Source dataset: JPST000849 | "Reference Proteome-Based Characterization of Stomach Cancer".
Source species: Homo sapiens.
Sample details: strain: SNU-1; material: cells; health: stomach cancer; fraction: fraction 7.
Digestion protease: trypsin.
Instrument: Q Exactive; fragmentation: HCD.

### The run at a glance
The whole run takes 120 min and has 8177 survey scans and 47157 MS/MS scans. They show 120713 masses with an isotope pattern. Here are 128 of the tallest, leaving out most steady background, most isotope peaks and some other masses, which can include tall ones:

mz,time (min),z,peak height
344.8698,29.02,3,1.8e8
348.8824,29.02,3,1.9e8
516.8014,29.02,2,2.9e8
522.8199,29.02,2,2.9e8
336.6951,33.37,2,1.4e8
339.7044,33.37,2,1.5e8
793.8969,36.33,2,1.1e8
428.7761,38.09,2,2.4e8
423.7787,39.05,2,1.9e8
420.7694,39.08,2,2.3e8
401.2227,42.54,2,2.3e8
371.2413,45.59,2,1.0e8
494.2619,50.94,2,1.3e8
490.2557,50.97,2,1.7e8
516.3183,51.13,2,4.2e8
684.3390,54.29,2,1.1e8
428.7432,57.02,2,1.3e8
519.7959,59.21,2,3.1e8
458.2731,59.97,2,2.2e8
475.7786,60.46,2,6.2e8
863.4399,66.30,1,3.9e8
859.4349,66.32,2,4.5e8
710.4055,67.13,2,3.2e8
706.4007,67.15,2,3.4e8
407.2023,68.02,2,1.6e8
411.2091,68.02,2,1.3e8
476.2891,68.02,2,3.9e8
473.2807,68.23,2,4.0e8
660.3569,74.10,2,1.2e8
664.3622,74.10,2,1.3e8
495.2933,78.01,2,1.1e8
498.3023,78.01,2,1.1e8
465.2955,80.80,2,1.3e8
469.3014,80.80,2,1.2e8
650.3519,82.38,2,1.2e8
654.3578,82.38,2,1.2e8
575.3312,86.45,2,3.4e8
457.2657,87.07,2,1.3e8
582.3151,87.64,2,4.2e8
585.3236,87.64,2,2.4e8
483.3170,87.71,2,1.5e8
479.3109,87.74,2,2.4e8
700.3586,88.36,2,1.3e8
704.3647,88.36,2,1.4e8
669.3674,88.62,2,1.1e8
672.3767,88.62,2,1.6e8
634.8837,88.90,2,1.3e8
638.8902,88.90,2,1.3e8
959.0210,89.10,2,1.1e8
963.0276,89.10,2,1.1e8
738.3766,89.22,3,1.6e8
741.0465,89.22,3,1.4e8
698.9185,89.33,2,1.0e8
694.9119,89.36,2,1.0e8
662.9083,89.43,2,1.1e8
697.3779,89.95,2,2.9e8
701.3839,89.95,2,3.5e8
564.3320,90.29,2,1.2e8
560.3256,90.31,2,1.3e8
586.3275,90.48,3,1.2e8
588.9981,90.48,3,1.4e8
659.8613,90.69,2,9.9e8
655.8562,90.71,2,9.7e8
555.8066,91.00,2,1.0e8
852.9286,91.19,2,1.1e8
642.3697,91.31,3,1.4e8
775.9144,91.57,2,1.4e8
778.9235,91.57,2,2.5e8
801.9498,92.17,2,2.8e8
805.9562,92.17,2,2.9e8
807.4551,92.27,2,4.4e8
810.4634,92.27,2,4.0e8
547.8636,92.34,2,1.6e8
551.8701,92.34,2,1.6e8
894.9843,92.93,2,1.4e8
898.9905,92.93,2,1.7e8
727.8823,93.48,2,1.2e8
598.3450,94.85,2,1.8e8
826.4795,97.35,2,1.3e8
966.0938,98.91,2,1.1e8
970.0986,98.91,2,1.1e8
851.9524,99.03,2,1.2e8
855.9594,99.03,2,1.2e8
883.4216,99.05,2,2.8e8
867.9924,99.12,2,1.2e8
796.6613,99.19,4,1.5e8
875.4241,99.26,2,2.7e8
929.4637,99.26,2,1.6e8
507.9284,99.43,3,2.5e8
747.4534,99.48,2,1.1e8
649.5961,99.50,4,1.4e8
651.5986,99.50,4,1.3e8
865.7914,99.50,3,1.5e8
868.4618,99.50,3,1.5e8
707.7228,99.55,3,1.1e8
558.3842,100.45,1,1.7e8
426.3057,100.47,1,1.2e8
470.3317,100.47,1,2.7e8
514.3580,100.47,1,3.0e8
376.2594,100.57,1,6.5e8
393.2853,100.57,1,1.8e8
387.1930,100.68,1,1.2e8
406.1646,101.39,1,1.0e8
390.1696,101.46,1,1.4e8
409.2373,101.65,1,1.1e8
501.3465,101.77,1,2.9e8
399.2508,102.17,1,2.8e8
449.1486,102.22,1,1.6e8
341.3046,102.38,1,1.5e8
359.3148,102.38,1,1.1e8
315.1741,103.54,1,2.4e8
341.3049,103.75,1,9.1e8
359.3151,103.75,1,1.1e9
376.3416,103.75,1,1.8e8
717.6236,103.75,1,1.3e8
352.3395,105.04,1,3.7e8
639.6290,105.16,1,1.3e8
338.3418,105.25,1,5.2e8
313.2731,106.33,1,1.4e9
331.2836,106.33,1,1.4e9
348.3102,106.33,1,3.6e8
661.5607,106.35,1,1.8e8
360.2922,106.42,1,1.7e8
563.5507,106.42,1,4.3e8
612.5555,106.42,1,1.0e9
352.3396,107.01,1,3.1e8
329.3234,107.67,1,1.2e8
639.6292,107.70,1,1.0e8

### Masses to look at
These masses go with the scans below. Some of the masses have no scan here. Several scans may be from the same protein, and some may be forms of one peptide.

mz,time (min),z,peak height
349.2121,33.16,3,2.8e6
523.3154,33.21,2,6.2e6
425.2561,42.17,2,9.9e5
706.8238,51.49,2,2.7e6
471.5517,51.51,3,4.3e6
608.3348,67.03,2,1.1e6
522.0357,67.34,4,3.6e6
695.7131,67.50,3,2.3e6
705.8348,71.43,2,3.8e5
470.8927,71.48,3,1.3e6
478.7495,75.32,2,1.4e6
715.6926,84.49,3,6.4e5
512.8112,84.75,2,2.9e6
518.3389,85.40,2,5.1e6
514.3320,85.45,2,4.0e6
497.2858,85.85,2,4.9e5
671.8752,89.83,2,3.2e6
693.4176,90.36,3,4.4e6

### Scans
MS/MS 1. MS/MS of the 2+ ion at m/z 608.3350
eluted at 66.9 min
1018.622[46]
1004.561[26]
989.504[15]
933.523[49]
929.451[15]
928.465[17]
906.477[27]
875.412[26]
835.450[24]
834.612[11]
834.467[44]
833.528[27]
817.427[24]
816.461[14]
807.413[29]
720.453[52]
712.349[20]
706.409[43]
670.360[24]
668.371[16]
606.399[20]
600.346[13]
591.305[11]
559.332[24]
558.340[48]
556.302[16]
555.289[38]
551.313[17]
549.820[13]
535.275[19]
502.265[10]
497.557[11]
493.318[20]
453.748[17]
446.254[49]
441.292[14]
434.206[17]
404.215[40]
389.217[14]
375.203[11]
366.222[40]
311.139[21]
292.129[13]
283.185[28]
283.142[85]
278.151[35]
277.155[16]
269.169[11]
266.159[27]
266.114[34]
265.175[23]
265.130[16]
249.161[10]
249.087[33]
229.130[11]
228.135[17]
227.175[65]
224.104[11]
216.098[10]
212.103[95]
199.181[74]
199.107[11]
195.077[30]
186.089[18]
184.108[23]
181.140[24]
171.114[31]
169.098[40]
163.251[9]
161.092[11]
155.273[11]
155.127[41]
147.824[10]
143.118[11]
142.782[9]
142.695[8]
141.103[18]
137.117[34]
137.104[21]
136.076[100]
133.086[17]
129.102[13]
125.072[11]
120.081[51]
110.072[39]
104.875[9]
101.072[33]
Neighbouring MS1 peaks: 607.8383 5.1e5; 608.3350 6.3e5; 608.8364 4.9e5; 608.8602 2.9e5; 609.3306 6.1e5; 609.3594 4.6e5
Candidate: NPAVQFLYQK[Label:13C(6)15N(2)] [0.99]
Source protein: E3 ubiquitin-protein ligase listerin (LTN1, O94822)
Peak annotations:
- 136.076: imm Y
- 212.103: b2
- 283.142: b3
- 120.081: imm F
- 446.254: y3
- 933.523: y7
- 834.467: y6
- 706.409: y5
- 155.127: y1
- 266.114: b3-NH3
- 137.117: y1-H2O
- 101.072: imm Q
- 195.077: b2-NH3
- 283.185: y2
- 266.159: y2-NH3
- 1004.561: y8
- 817.427: y6-NH3
- 559.332: y4
- 265.175: y2-H2O
- 184.108: a2
- 551.313: y9++
- 265.130: b3-H2O
- 389.217: int(QFL)
- 375.203: int(VQF)

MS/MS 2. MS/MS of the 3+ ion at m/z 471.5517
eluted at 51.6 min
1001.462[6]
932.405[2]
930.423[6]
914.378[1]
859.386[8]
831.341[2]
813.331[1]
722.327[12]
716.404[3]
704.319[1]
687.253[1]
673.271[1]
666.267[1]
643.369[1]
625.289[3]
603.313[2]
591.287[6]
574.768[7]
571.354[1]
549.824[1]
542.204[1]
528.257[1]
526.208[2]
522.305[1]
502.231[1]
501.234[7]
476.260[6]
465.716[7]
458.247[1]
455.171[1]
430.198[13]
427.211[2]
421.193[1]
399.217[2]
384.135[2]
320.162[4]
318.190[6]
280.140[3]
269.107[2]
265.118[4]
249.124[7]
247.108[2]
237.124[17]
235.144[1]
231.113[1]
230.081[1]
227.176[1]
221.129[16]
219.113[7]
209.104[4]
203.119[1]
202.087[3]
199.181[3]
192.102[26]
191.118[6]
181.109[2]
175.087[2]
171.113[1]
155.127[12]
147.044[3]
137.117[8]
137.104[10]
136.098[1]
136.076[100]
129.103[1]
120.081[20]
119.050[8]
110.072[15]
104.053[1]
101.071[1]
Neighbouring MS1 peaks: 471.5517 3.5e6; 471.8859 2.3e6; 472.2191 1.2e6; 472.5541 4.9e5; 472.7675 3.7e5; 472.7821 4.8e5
Candidate: YTFAAHMDGTYK[Label:13C(6)15N(2)] [0.99]
Source protein: Transmembrane emp24 domain-containing protein 2 (TMED2, Q15363)
Peak annotations:
- 136.076: imm Y
- 120.081: imm F
- 237.124: a2
- 221.129: int(TF-CO)
- 110.072: imm H
- 430.198: y7++
- 722.327: y6
- 155.127: y1
- 137.117: y1-H2O
- 859.386: y7
- 249.124: int(TF)
- 219.113: int(FA)
- 465.716: y8++
- 501.234: y9++
- 574.768: y10++
- 930.423: y8
- 476.260: y4
- 1001.462: y9
- 591.287: y5
- 191.118: int(FA-CO)
- 318.190: y2
- 265.118: b2
- 209.104: int(AH)
- 320.162: int(TFA)
- 280.140: int(AAH)
- 625.289: y11++
- 427.211: int(FAAH)
- 384.135: int(HMD)
- 247.108: b2-H2O
- 181.109: int(AH-CO)
- 269.107: int(HM)
- 421.193: y7-H2O++
- 455.171: int(AHMD)
- 231.113: int(TF-H2O)
- 104.053: imm M
- 458.247: y4-H2O
- 704.319: y6-H2O

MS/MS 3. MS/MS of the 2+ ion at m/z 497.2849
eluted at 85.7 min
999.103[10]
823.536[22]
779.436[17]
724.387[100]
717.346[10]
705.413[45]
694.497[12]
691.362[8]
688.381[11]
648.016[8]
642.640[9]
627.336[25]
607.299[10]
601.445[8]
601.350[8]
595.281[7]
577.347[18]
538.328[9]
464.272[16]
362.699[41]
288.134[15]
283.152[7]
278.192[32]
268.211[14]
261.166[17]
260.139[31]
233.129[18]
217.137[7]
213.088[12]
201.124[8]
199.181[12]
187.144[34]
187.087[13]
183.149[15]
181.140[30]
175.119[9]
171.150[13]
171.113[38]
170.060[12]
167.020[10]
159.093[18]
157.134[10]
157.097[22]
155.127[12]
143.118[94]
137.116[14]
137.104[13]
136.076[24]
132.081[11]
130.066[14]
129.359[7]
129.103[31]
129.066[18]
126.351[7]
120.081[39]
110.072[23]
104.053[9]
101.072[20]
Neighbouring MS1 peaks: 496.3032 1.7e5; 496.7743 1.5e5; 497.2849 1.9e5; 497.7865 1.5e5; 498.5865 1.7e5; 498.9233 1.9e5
Candidate: GVLPYWPR[Label:13C(6)] [0.99]
Source protein: E3 ubiquitin-protein ligase listerin (LTN1, O94822)
Peak annotations:
- 724.387: y5
- 362.699: y5++
- 278.192: y2
- 129.103: a2
- 181.140: y1
- 627.336: y4
- 136.076: imm Y
- 157.097: b2
- 159.093: imm W
- 261.166: y2-NH3
- 464.272: y3

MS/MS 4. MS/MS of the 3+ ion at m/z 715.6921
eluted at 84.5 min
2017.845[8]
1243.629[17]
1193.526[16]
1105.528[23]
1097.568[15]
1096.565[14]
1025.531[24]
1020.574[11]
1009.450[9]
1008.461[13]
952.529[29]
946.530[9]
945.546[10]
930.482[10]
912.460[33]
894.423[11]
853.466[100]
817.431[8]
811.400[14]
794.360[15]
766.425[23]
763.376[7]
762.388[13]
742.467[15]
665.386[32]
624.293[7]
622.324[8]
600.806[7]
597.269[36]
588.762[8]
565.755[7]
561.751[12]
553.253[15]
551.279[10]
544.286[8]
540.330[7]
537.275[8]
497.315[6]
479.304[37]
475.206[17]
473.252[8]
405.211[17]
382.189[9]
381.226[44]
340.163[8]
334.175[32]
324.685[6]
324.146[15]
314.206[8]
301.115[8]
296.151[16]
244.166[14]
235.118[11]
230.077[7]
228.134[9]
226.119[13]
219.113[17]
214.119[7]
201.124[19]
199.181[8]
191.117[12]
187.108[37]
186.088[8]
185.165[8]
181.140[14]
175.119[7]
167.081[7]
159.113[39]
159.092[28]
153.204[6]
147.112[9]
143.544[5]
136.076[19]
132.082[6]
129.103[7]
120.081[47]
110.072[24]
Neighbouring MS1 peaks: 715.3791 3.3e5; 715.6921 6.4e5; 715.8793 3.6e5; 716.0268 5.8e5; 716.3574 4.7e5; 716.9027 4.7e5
Candidate: MIHGNPSGVDNAVSTWGGALR[Label:13C(6)] [0.99]
Source protein: Mevalonate kinase (MVK, Q03426)
Peak annotations:
- 853.466: y8
- 479.304: y5
- 597.269: b12++
- 665.386: y6
- 952.529: y9
- 159.092: imm W
- 110.072: imm H
- 766.425: y7
- 1193.526: b12
- 794.360: b8
- 553.253: b5
- 181.140: y1
- 1008.461: b10
- 561.751: b11++
- 382.189: b3
- 186.088: int(GGA)
- 588.762: b12-NH3++
- 301.115: int(DNA)
- 324.685: y6-NH3++

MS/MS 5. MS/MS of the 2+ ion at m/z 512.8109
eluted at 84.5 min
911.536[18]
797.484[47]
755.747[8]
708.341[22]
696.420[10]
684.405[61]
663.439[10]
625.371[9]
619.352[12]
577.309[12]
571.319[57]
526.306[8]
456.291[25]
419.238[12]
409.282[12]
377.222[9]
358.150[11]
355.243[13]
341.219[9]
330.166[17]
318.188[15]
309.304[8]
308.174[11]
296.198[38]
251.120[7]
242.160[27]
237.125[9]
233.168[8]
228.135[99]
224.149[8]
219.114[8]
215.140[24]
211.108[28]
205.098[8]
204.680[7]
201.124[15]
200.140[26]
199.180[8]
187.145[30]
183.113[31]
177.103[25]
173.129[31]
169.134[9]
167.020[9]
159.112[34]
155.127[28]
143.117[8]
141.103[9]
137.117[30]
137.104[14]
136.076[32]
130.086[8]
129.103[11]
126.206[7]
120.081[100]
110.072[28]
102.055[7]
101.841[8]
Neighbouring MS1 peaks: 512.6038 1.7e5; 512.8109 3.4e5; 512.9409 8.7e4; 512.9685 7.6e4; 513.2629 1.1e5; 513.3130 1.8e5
Candidate: LNILDTLSK[Label:13C(6)15N(2)] [0.99]
Source protein: 26S proteasome non-ATPase regulatory subunit 2 (PSMD2, Q13200)
Peak annotations:
- 228.135: b2
- 684.405: y6
- 571.319: y5
- 797.484: y7
- 137.117: y1-H2O
- 211.108: b2-NH3
- 155.127: y1
- 242.160: y2
- 200.140: a2
- 456.291: y4
- 911.536: y8
- 330.166: int(LDT)
- 355.243: y3
- 341.219: b3
- 224.149: y2-H2O

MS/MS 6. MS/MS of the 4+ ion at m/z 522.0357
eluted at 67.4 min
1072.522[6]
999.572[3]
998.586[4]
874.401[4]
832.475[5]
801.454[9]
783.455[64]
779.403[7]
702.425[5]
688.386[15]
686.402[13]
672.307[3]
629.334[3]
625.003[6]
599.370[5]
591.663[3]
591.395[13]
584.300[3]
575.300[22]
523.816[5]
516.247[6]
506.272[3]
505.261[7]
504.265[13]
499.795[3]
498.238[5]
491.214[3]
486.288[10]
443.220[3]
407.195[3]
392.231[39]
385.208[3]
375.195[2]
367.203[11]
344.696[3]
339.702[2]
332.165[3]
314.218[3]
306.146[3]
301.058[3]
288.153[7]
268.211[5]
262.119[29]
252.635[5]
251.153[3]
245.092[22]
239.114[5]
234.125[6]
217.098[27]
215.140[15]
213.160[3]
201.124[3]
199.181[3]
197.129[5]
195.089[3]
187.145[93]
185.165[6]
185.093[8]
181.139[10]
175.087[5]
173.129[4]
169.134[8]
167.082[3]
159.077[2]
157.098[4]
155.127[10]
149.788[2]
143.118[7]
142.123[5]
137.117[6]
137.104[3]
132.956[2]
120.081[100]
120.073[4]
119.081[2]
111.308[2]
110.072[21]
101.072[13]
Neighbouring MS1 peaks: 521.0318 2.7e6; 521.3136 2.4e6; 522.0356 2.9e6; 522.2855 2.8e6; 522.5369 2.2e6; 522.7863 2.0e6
Candidate: TITGFQTHTTPVLLAHGER[Label:13C(6)] [0.90]
Source protein: 26S proteasome non-ATPase regulatory subunit 2 (PSMD2, Q13200)
Peak annotations:
- 120.081: imm F
- 187.145: a2
- 783.455: y7-H2O
- 392.231: y7-H2O++
- 575.300: y5
- 110.072: imm H
- 688.386: y6
- 215.140: b2
- 504.265: y4
- 101.072: imm Q
- 367.203: y3
- 181.139: y1
- 288.153: y5++
- 185.165: int(VL-CO)
- 252.635: y4++
- 239.114: int(TH)
- 197.129: b2-H2O
- 306.146: int(TGF)
- 584.300: b11-H2O++
- 195.089: int(HG)
- 213.160: int(VL)
- 344.696: y6++
- 159.077: int(TG)

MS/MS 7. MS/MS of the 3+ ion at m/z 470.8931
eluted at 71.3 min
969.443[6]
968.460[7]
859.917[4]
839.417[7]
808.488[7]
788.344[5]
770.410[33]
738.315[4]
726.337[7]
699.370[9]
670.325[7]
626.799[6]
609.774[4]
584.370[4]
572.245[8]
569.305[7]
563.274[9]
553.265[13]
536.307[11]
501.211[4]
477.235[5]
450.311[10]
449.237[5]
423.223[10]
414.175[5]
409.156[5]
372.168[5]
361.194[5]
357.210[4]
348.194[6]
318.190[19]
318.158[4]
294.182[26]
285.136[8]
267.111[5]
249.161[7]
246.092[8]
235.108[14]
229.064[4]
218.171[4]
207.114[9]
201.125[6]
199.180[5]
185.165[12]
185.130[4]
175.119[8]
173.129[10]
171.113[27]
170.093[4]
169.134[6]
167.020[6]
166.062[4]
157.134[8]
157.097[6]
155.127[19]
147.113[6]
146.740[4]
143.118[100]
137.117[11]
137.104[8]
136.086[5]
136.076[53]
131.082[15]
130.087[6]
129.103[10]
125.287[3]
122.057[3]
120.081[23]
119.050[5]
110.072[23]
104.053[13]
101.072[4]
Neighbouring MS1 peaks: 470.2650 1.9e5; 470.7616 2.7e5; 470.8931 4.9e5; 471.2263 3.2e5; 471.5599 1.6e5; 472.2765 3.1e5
Candidate: ASFHELYNMYK[Label:13C(6)15N(2)] [0.99]
Source protein: Unconventional myosin-VI (MYO6, Q9UM54)
Peak annotations:
- 136.076: imm Y
- 110.072: imm H
- 120.081: imm F
- 318.190: y2
- 155.127: y1
- 131.082: a2
- 104.053: imm M
- 553.265: y8++
- 137.117: y1-H2O
- 563.274: y4
- 572.245: b5
- 726.337: y5
- 968.460: y7
- 839.417: y6
- 626.799: y9++
- 409.156: int(YNM)
- 372.168: int(SFH)
- 414.175: int(FHE)
- 501.211: int(SFHE)

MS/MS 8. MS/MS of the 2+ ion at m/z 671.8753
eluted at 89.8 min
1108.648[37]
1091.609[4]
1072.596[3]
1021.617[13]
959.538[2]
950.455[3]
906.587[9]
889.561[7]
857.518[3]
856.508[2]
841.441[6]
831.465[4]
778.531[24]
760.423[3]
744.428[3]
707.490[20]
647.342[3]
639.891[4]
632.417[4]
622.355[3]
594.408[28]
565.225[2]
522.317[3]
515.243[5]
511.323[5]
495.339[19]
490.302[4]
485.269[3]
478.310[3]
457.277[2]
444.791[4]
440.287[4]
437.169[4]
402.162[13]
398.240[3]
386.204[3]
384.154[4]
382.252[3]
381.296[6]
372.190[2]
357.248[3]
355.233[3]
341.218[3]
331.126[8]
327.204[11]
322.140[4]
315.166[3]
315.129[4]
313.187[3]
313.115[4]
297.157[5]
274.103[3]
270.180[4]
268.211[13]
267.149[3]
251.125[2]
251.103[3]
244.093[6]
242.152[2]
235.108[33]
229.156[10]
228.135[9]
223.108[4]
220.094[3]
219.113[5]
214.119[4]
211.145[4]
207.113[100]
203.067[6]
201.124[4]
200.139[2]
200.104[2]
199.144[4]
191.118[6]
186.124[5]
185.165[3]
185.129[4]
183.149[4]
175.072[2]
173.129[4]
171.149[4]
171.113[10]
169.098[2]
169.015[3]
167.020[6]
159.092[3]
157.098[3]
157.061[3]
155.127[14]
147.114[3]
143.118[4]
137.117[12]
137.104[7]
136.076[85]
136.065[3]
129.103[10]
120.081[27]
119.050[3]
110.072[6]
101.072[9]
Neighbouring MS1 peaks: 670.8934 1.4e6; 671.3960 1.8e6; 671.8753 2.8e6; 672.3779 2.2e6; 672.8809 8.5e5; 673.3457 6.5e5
Candidate: AYSDQAIVNLLK[Label:13C(6)15N(2)] [0.99]
Source protein: Stalled ribosome sensor GCN1 (GCN1, Q92616)
Peak annotations:
- 207.113: a2
- 136.076: imm Y
- 1108.648: y10
- 235.108: b2
- 594.408: y5
- 778.531: y7
- 707.490: y6
- 495.339: y4
- 155.127: y1
- 402.162: int(SDQA)
- 1021.617: y9
- 268.211: y2
- 137.117: y1-H2O
- 327.204: int(IVN)
- 101.072: imm Q
- 906.587: y8
- 228.135: int(NL)
- 331.126: int(SDQ)
- 889.561: y8-NH3
- 244.093: int(DQ)
- 381.296: y3
- 203.067: int(SD)
- 186.124: int(VN-CO)
- 315.129: int(DQA)
- 214.119: int(VN)
- 223.108: int(YS-CO)
- 322.140: b3
- 440.287: int(IVNL)
- 185.129: int(AI)
- 437.169: b4
- 313.115: int(SDQ-H2O)
- 313.187: int(QAI)
- 251.103: int(YS)
- 478.310: y4-NH3
- 398.240: int(AIVN)
- 341.218: int(NLL)
- 200.104: int(QA)
- 200.139: int(NL-CO)
- 565.225: b5
- 175.072: int(SD-CO)

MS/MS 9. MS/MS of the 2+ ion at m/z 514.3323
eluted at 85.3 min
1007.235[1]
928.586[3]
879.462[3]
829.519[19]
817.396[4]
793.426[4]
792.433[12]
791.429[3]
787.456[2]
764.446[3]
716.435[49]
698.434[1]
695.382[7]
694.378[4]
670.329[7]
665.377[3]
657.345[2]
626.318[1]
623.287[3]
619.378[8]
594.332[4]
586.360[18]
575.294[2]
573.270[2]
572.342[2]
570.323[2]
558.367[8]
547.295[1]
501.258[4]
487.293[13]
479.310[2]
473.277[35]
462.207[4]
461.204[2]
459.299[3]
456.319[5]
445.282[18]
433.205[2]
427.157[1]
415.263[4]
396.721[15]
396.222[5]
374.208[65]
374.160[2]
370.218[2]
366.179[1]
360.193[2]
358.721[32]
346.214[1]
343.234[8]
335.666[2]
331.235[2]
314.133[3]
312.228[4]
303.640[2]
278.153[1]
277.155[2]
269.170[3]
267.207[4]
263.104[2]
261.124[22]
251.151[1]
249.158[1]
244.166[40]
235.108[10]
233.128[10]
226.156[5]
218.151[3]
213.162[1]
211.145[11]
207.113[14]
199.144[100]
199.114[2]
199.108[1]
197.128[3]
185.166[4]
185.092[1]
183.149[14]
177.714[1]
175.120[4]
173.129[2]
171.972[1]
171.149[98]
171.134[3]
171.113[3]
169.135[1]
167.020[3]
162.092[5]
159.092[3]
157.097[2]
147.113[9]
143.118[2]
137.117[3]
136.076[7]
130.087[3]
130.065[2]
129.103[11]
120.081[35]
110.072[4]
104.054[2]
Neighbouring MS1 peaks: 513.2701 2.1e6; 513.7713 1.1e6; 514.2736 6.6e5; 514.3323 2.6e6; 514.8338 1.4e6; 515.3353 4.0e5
Candidate: VVLPYLVPK [0.99]
Source protein: Stalled ribosome sensor GCN1 (GCN1, Q92616)
Peak annotations:
- 199.144: b2
- 171.149: a2
- 374.208: int(LPY)
- 716.435: y6
- 244.166: y2
- 473.277: int(VLPY)
- 358.721: y6++
- 261.124: int(PY)
- 829.519: y7
- 183.149: int(LP-CO)
- 487.293: int(LPYL)
- 211.145: int(LP)
- 129.103: y1-H2O
- 233.128: int(PY-CO)
- 147.113: y1
- 343.234: y3
- 619.378: y5
- 136.076: imm Y
- 226.156: y2-H2O
- 456.319: y4
- 415.263: y7++
- 312.228: b3
- 185.166: int(VL-CO)
- 130.087: y1-NH3
- 928.586: y8
- 197.128: int(VP)
- 277.155: int(YL)
- 572.342: b5
- 169.135: int(VP-CO)
- 213.162: int(VL)
- 249.158: int(YL-CO)

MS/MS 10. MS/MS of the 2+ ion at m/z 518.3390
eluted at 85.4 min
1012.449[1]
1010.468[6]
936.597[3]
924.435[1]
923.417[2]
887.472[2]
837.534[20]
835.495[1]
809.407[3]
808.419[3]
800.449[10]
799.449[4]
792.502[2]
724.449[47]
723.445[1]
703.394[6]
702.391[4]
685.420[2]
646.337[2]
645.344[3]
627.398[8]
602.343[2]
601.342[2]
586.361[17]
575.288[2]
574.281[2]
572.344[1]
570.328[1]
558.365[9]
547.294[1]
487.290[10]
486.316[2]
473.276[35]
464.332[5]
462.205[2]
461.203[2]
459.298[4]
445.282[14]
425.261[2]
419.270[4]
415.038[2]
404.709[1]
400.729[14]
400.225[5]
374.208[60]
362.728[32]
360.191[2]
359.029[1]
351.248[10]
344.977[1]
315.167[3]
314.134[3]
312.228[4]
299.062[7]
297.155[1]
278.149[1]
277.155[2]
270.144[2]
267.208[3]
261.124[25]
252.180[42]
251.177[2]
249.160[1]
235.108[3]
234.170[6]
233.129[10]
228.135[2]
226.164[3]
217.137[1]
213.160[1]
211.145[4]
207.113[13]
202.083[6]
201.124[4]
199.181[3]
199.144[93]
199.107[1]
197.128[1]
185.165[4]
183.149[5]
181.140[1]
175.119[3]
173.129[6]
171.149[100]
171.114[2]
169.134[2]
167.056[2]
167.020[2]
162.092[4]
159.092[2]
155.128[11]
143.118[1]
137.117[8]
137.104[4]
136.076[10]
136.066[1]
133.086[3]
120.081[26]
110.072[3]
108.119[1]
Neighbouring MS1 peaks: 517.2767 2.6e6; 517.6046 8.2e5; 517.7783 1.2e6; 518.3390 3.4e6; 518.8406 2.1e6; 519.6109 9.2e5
Against scan 9, this peptide measures about 8.01 Da heavier. The peaks in common include that scan's b2, b3 and b5. Shifted by that mass: scan 9's y1 to 155.128, y2 to 252.180, y3 to 351.248, y4 to 464.332, y5 to 627.398.
Candidate: VVLPYLVPK[Label:13C(6)15N(2)] [0.99]
Source protein: Stalled ribosome sensor GCN1 (GCN1, Q92616)
Peak annotations:
- 171.149: a2
- 199.144: b2
- 374.208: int(LPY)
- 724.449: y6
- 252.180: y2
- 473.276: int(VLPY)
- 362.728: y6++
- 261.124: int(PY)
- 837.534: y7
- 155.128: y1
- 487.290: int(LPYL)
- 351.248: y3
- 136.076: imm Y
- 233.129: int(PY-CO)
- 627.398: y5
- 137.117: y1-H2O
- 234.170: y2-H2O
- 183.149: int(LP-CO)
- 464.332: y4
- 211.145: int(LP)
- 185.165: int(VL-CO)
- 419.270: y7++
- 312.228: b3
- 936.597: y8
- 277.155: int(YL)
- 169.134: int(VP-CO)
- 249.160: int(YL-CO)
- 197.128: int(VP)
- 572.344: b5
- 213.160: int(VL)
- 570.328: int(PYLVP)

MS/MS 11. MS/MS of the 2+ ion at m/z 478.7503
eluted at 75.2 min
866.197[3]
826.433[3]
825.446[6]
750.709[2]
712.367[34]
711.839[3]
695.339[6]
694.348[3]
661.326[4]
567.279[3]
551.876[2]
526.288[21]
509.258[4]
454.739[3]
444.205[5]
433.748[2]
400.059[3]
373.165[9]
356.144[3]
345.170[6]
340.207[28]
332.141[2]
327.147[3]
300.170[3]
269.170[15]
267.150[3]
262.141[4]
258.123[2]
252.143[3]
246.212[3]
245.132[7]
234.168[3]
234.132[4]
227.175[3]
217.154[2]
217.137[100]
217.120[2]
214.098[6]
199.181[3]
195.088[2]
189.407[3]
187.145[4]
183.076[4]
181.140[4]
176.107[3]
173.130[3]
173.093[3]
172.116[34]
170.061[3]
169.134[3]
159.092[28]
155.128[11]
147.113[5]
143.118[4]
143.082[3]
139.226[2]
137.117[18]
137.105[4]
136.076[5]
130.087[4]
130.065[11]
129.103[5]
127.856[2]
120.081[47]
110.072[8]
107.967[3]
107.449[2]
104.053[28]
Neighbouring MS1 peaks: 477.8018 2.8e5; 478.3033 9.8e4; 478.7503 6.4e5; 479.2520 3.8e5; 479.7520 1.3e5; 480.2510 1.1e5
Candidate: MIWWANK[Label:13C(6)15N(2)] [0.99]
Source protein: Stalled ribosome sensor GCN1 (GCN1, Q92616)
Peak annotations:
- 217.137: a2
- 712.367: y5
- 104.053: imm M
- 159.092: imm W
- 340.207: y3
- 526.288: y4
- 137.117: y1-H2O
- 269.170: y2
- 155.128: y1
- 373.165: int(WW)
- 245.132: b2
- 825.446: y6
- 345.170: int(WW-CO)
- 695.339: y5-NH3
- 444.205: int(WWA)
- 509.258: y4-NH3
- 252.143: y2-NH3
- 300.170: int(IW)
- 258.123: int(WA)

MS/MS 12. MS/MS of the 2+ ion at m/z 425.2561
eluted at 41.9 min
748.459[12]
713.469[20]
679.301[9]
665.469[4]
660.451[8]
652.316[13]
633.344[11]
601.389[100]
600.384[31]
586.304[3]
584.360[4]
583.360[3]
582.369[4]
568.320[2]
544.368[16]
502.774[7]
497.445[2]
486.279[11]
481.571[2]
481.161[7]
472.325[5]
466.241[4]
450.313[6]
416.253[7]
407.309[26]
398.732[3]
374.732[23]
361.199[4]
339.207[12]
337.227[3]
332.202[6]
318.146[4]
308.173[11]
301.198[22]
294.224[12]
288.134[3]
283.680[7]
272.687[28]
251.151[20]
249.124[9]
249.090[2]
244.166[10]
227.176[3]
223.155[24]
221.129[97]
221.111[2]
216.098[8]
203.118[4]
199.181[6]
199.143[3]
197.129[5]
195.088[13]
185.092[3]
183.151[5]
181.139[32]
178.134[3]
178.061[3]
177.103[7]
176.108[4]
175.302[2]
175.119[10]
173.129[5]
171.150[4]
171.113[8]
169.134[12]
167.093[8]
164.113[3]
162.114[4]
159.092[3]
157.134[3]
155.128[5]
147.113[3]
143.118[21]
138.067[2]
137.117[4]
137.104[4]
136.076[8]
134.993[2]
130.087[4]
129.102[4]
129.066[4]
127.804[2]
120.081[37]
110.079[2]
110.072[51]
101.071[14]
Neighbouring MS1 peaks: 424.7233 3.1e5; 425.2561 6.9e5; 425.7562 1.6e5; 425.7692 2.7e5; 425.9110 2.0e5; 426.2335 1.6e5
Candidate: TFGHLLR[Label:13C(6)] [0.99]
Source protein: 26S proteasome non-ATPase regulatory subunit 2 (PSMD2, Q13200)
Peak annotations:
- 601.389: y5
- 221.129: a2
- 110.072: imm H
- 120.081: imm F
- 181.139: y1
- 272.687: y4++
- 407.309: y3
- 223.155: int(HL-CO)
- 374.732: y6++
- 301.198: y5++
- 251.151: int(HL)
- 544.368: y4
- 195.088: int(GH)
- 294.224: y2
- 748.459: y6
- 308.173: int(GHL)
- 249.124: b2
- 167.093: int(GH-CO)
- 416.253: precursor-H2O++
- 199.181: int(LL-CO)
- 584.360: y5-NH3
- 227.176: int(LL)
- 164.113: y1-NH3
- 288.134: b3-H2O

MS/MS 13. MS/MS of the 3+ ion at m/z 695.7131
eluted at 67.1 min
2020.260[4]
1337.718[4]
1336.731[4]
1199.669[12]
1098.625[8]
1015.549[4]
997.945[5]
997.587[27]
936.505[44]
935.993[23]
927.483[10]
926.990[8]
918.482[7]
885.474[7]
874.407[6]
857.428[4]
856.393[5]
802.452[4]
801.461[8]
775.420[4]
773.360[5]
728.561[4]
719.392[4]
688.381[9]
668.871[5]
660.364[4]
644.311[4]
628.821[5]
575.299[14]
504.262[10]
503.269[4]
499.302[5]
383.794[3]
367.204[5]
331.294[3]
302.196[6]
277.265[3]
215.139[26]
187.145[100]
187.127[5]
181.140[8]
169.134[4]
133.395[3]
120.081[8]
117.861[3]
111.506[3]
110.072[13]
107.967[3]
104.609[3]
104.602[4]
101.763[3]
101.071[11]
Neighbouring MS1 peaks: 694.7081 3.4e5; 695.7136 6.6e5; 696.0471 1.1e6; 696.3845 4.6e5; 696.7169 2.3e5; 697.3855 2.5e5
Same neutral mass as scan 6, at another charge and at about the same time. Recurring here: scan 6's b2, y1, y3, y4, y5 and y6.
Candidate: TITGFQTHTTPVLLAHGER[Label:13C(6)] [0.99]
Source protein: 26S proteasome non-ATPase regulatory subunit 2 (PSMD2, Q13200)
Peak annotations:
- 187.145: a2
- 997.587: y9
- 215.139: b2
- 935.993: y17++
- 575.299: y5
- 110.072: imm H
- 1199.669: y11
- 101.071: imm Q
- 927.483: y17-NH3++
- 504.262: y4
- 688.381: y6
- 926.990: y17-H2O++
- 801.461: y7
- 120.081: imm F
- 181.140: y1
- 1098.625: y10
- 885.474: y16++
- 367.204: y3
- 499.302: y9++
- 668.871: y12++
- 660.364: y12-NH3++
- 1336.731: y12
- 719.392: y13++

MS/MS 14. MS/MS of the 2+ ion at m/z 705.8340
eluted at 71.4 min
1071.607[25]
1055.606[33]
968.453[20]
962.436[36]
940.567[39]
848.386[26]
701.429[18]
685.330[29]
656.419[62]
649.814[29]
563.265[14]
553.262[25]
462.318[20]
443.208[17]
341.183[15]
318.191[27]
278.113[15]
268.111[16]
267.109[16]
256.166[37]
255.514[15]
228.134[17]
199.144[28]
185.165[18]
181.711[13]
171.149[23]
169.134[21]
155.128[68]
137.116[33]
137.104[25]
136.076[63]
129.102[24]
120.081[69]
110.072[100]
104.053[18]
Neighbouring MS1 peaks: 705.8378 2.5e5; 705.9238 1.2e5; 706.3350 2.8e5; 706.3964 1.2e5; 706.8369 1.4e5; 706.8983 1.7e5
Same neutral mass as scan 7, at another charge and at about the same time. Shared peaks include that scan's y1, y2, y4, y7 and y8++.
Candidate: ASFHELYNMYK[Label:13C(6)15N(2)] [0.99]
Source protein: Unconventional myosin-VI (MYO6, Q9UM54)
Peak annotations:
- 110.072: imm H
- 120.081: imm F
- 155.128: y1
- 136.076: imm Y
- 962.436: b8
- 137.116: y1-H2O
- 685.330: b6
- 318.191: y2
- 848.386: b7
- 553.262: y8++
- 968.453: y7
- 104.053: imm M
- 443.208: b4
- 267.109: int(HE)
- 278.113: int(YN)
- 563.265: y4

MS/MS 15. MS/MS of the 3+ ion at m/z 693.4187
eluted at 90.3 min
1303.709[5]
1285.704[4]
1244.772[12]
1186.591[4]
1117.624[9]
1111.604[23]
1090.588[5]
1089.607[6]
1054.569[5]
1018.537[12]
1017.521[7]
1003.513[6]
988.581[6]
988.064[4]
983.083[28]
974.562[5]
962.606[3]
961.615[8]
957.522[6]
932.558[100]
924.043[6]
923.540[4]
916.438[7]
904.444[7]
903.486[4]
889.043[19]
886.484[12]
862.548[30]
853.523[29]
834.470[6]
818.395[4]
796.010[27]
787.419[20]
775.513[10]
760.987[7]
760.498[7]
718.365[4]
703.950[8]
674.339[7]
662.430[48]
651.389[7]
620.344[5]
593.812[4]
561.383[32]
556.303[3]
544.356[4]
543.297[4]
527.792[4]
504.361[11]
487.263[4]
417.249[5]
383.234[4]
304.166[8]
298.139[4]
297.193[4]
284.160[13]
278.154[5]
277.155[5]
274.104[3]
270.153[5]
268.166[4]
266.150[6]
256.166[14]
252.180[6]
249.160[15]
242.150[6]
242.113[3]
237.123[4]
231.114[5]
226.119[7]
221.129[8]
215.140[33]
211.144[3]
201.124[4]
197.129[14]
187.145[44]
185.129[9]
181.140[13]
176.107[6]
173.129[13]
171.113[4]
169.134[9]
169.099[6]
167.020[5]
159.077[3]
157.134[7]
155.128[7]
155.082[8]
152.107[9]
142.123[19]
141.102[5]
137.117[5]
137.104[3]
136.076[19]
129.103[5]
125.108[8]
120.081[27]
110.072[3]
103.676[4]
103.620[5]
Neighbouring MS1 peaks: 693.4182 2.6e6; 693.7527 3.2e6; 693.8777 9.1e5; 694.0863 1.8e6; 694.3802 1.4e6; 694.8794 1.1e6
Candidate: LTSADALR[Label:13C(6)]PSVVSITGPLIR[Label:13C(6)] [0.99]
Source protein: Stalled ribosome sensor GCN1 (GCN1, Q92616)
Peak annotations:
- 932.558: y18++
- 662.430: y6
- 187.145: a2
- 215.140: b2
- 561.383: y5
- 862.548: y8
- 853.523: y16++
- 983.083: y19++
- 796.010: y15++
- 889.043: y17++
- 197.129: b2-H2O
- 181.140: y1
- 173.129: int(SI-CO)
- 284.160: b3-H2O
- 1244.772: y12
- 504.361: y4
- 775.513: y7
- 1117.624: b11
- 185.129: int(AL)
- 961.615: y9
- 703.950: y13++
- 155.082: int(GP)
- 157.134: int(AL-CO)
- 760.498: y14++
- 924.043: y18-NH3++
- 974.562: y19-NH3++
- 268.166: int(GPL)
- 201.124: int(SI)
- 544.356: y5-NH3
- 211.144: int(PL)
- 159.077: int(SA)
- 274.104: int(SAD)

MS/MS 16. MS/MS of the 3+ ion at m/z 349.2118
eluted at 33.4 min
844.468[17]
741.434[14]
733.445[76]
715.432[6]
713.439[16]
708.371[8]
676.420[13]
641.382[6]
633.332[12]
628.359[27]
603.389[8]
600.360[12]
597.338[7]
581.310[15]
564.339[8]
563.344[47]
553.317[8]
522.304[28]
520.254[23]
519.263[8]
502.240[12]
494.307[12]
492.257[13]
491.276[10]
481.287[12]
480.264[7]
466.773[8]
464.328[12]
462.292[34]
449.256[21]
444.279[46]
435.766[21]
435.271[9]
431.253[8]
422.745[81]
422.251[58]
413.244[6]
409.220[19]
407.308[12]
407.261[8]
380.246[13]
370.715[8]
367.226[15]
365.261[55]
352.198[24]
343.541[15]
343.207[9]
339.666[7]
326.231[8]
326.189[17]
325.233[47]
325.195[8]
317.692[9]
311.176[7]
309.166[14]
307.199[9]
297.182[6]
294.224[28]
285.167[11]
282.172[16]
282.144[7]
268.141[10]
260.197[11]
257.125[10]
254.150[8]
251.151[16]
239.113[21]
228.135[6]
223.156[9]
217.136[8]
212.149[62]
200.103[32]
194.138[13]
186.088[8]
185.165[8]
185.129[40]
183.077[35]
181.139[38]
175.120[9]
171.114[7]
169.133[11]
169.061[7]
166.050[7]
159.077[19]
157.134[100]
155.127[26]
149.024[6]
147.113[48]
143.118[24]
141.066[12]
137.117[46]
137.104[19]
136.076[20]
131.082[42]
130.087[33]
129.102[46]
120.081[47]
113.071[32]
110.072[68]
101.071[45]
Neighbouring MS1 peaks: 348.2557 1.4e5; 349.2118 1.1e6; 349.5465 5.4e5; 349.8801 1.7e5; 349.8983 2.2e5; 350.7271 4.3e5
Candidate: LAQGLTHLGK[Label:13C(6)15N(2)] [0.99]
Source protein: 26S proteasome non-ATPase regulatory subunit 2 (PSMD2, Q13200)
Peak annotations:
- 157.134: a2
- 422.745: y8-NH3++
- 733.445: y7
- 110.072: imm H
- 212.149: y2
- 422.251: y8-H2O++
- 563.344: y5
- 325.233: y3
- 137.117: y1-H2O
- 444.279: y4-H2O
- 101.071: imm Q
- 185.129: b2
- 462.292: y4
- 155.127: y1
- 352.198: b4-H2O
- 409.220: int(GLTH)
- 844.468: y8-NH3
- 282.172: y5++
- 343.541: precursor-NH3+++
- 367.226: y7++
- 676.420: y6
- 194.138: y2-H2O
- 257.125: int(AQG)
- 343.207: precursor-H2O+++
- 466.773: y9++
- 431.253: y8++
- 715.432: y7-H2O

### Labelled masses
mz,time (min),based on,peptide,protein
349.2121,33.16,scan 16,LAQGLTHLGK[Label:13C(6)15N(2)],PSMD2
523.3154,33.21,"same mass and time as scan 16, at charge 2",LAQGLTHLGK[Label:13C(6)15N(2)],PSMD2
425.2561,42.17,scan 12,TFGHLLR[Label:13C(6)],PSMD2
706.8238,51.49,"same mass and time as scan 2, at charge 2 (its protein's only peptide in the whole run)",YTFAAHMDGTYK[Label:13C(6)15N(2)],TMED2 (rests on one peptide)
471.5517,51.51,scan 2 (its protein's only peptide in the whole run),YTFAAHMDGTYK[Label:13C(6)15N(2)],TMED2 (rests on one peptide)
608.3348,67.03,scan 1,NPAVQFLYQK[Label:13C(6)15N(2)],LTN1
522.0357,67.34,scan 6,TITGFQTHTTPVLLAHGER[Label:13C(6)],PSMD2
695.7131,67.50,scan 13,TITGFQTHTTPVLLAHGER[Label:13C(6)],PSMD2
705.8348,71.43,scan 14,ASFHELYNMYK[Label:13C(6)15N(2)],MYO6
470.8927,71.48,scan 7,ASFHELYNMYK[Label:13C(6)15N(2)],MYO6
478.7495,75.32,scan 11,MIWWANK[Label:13C(6)15N(2)],GCN1
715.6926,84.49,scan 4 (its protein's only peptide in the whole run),MIHGNPSGVDNAVSTWGGALR[Label:13C(6)],MVK (rests on one peptide)
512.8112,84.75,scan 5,LNILDTLSK[Label:13C(6)15N(2)],PSMD2
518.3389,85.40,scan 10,VVLPYLVPK[Label:13C(6)15N(2)],GCN1
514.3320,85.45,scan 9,VVLPYLVPK,GCN1
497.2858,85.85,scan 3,GVLPYWPR[Label:13C(6)],LTN1
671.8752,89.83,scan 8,AYSDQAIVNLLK[Label:13C(6)15N(2)],GCN1
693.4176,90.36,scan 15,LTSADALR[Label:13C(6)]PSVVSITGPLIR[Label:13C(6)],GCN1

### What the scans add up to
- Scans 1 and 3: 2 peptides of E3 ubiquitin-protein ligase listerin (LTN1, O94822). These scans cover residues 101-108 and 656-665 of its 1766 residues.
- Scans 5, 6, 12, 13 and 16: 4 peptides of 26S proteasome non-ATPase regulatory subunit 2 (PSMD2, Q13200). These scans cover residues 674-680, 704-712, 764-773 and 861-879 of its 908 residues.
- Scans 8, 9, 10, 11 and 15: 4 peptides of Stalled ribosome sensor GCN1 (GCN1, Q92616). These scans cover residues 2075-2083, 2293-2312, 2573-2579 and 2610-2621 of its 2671 residues.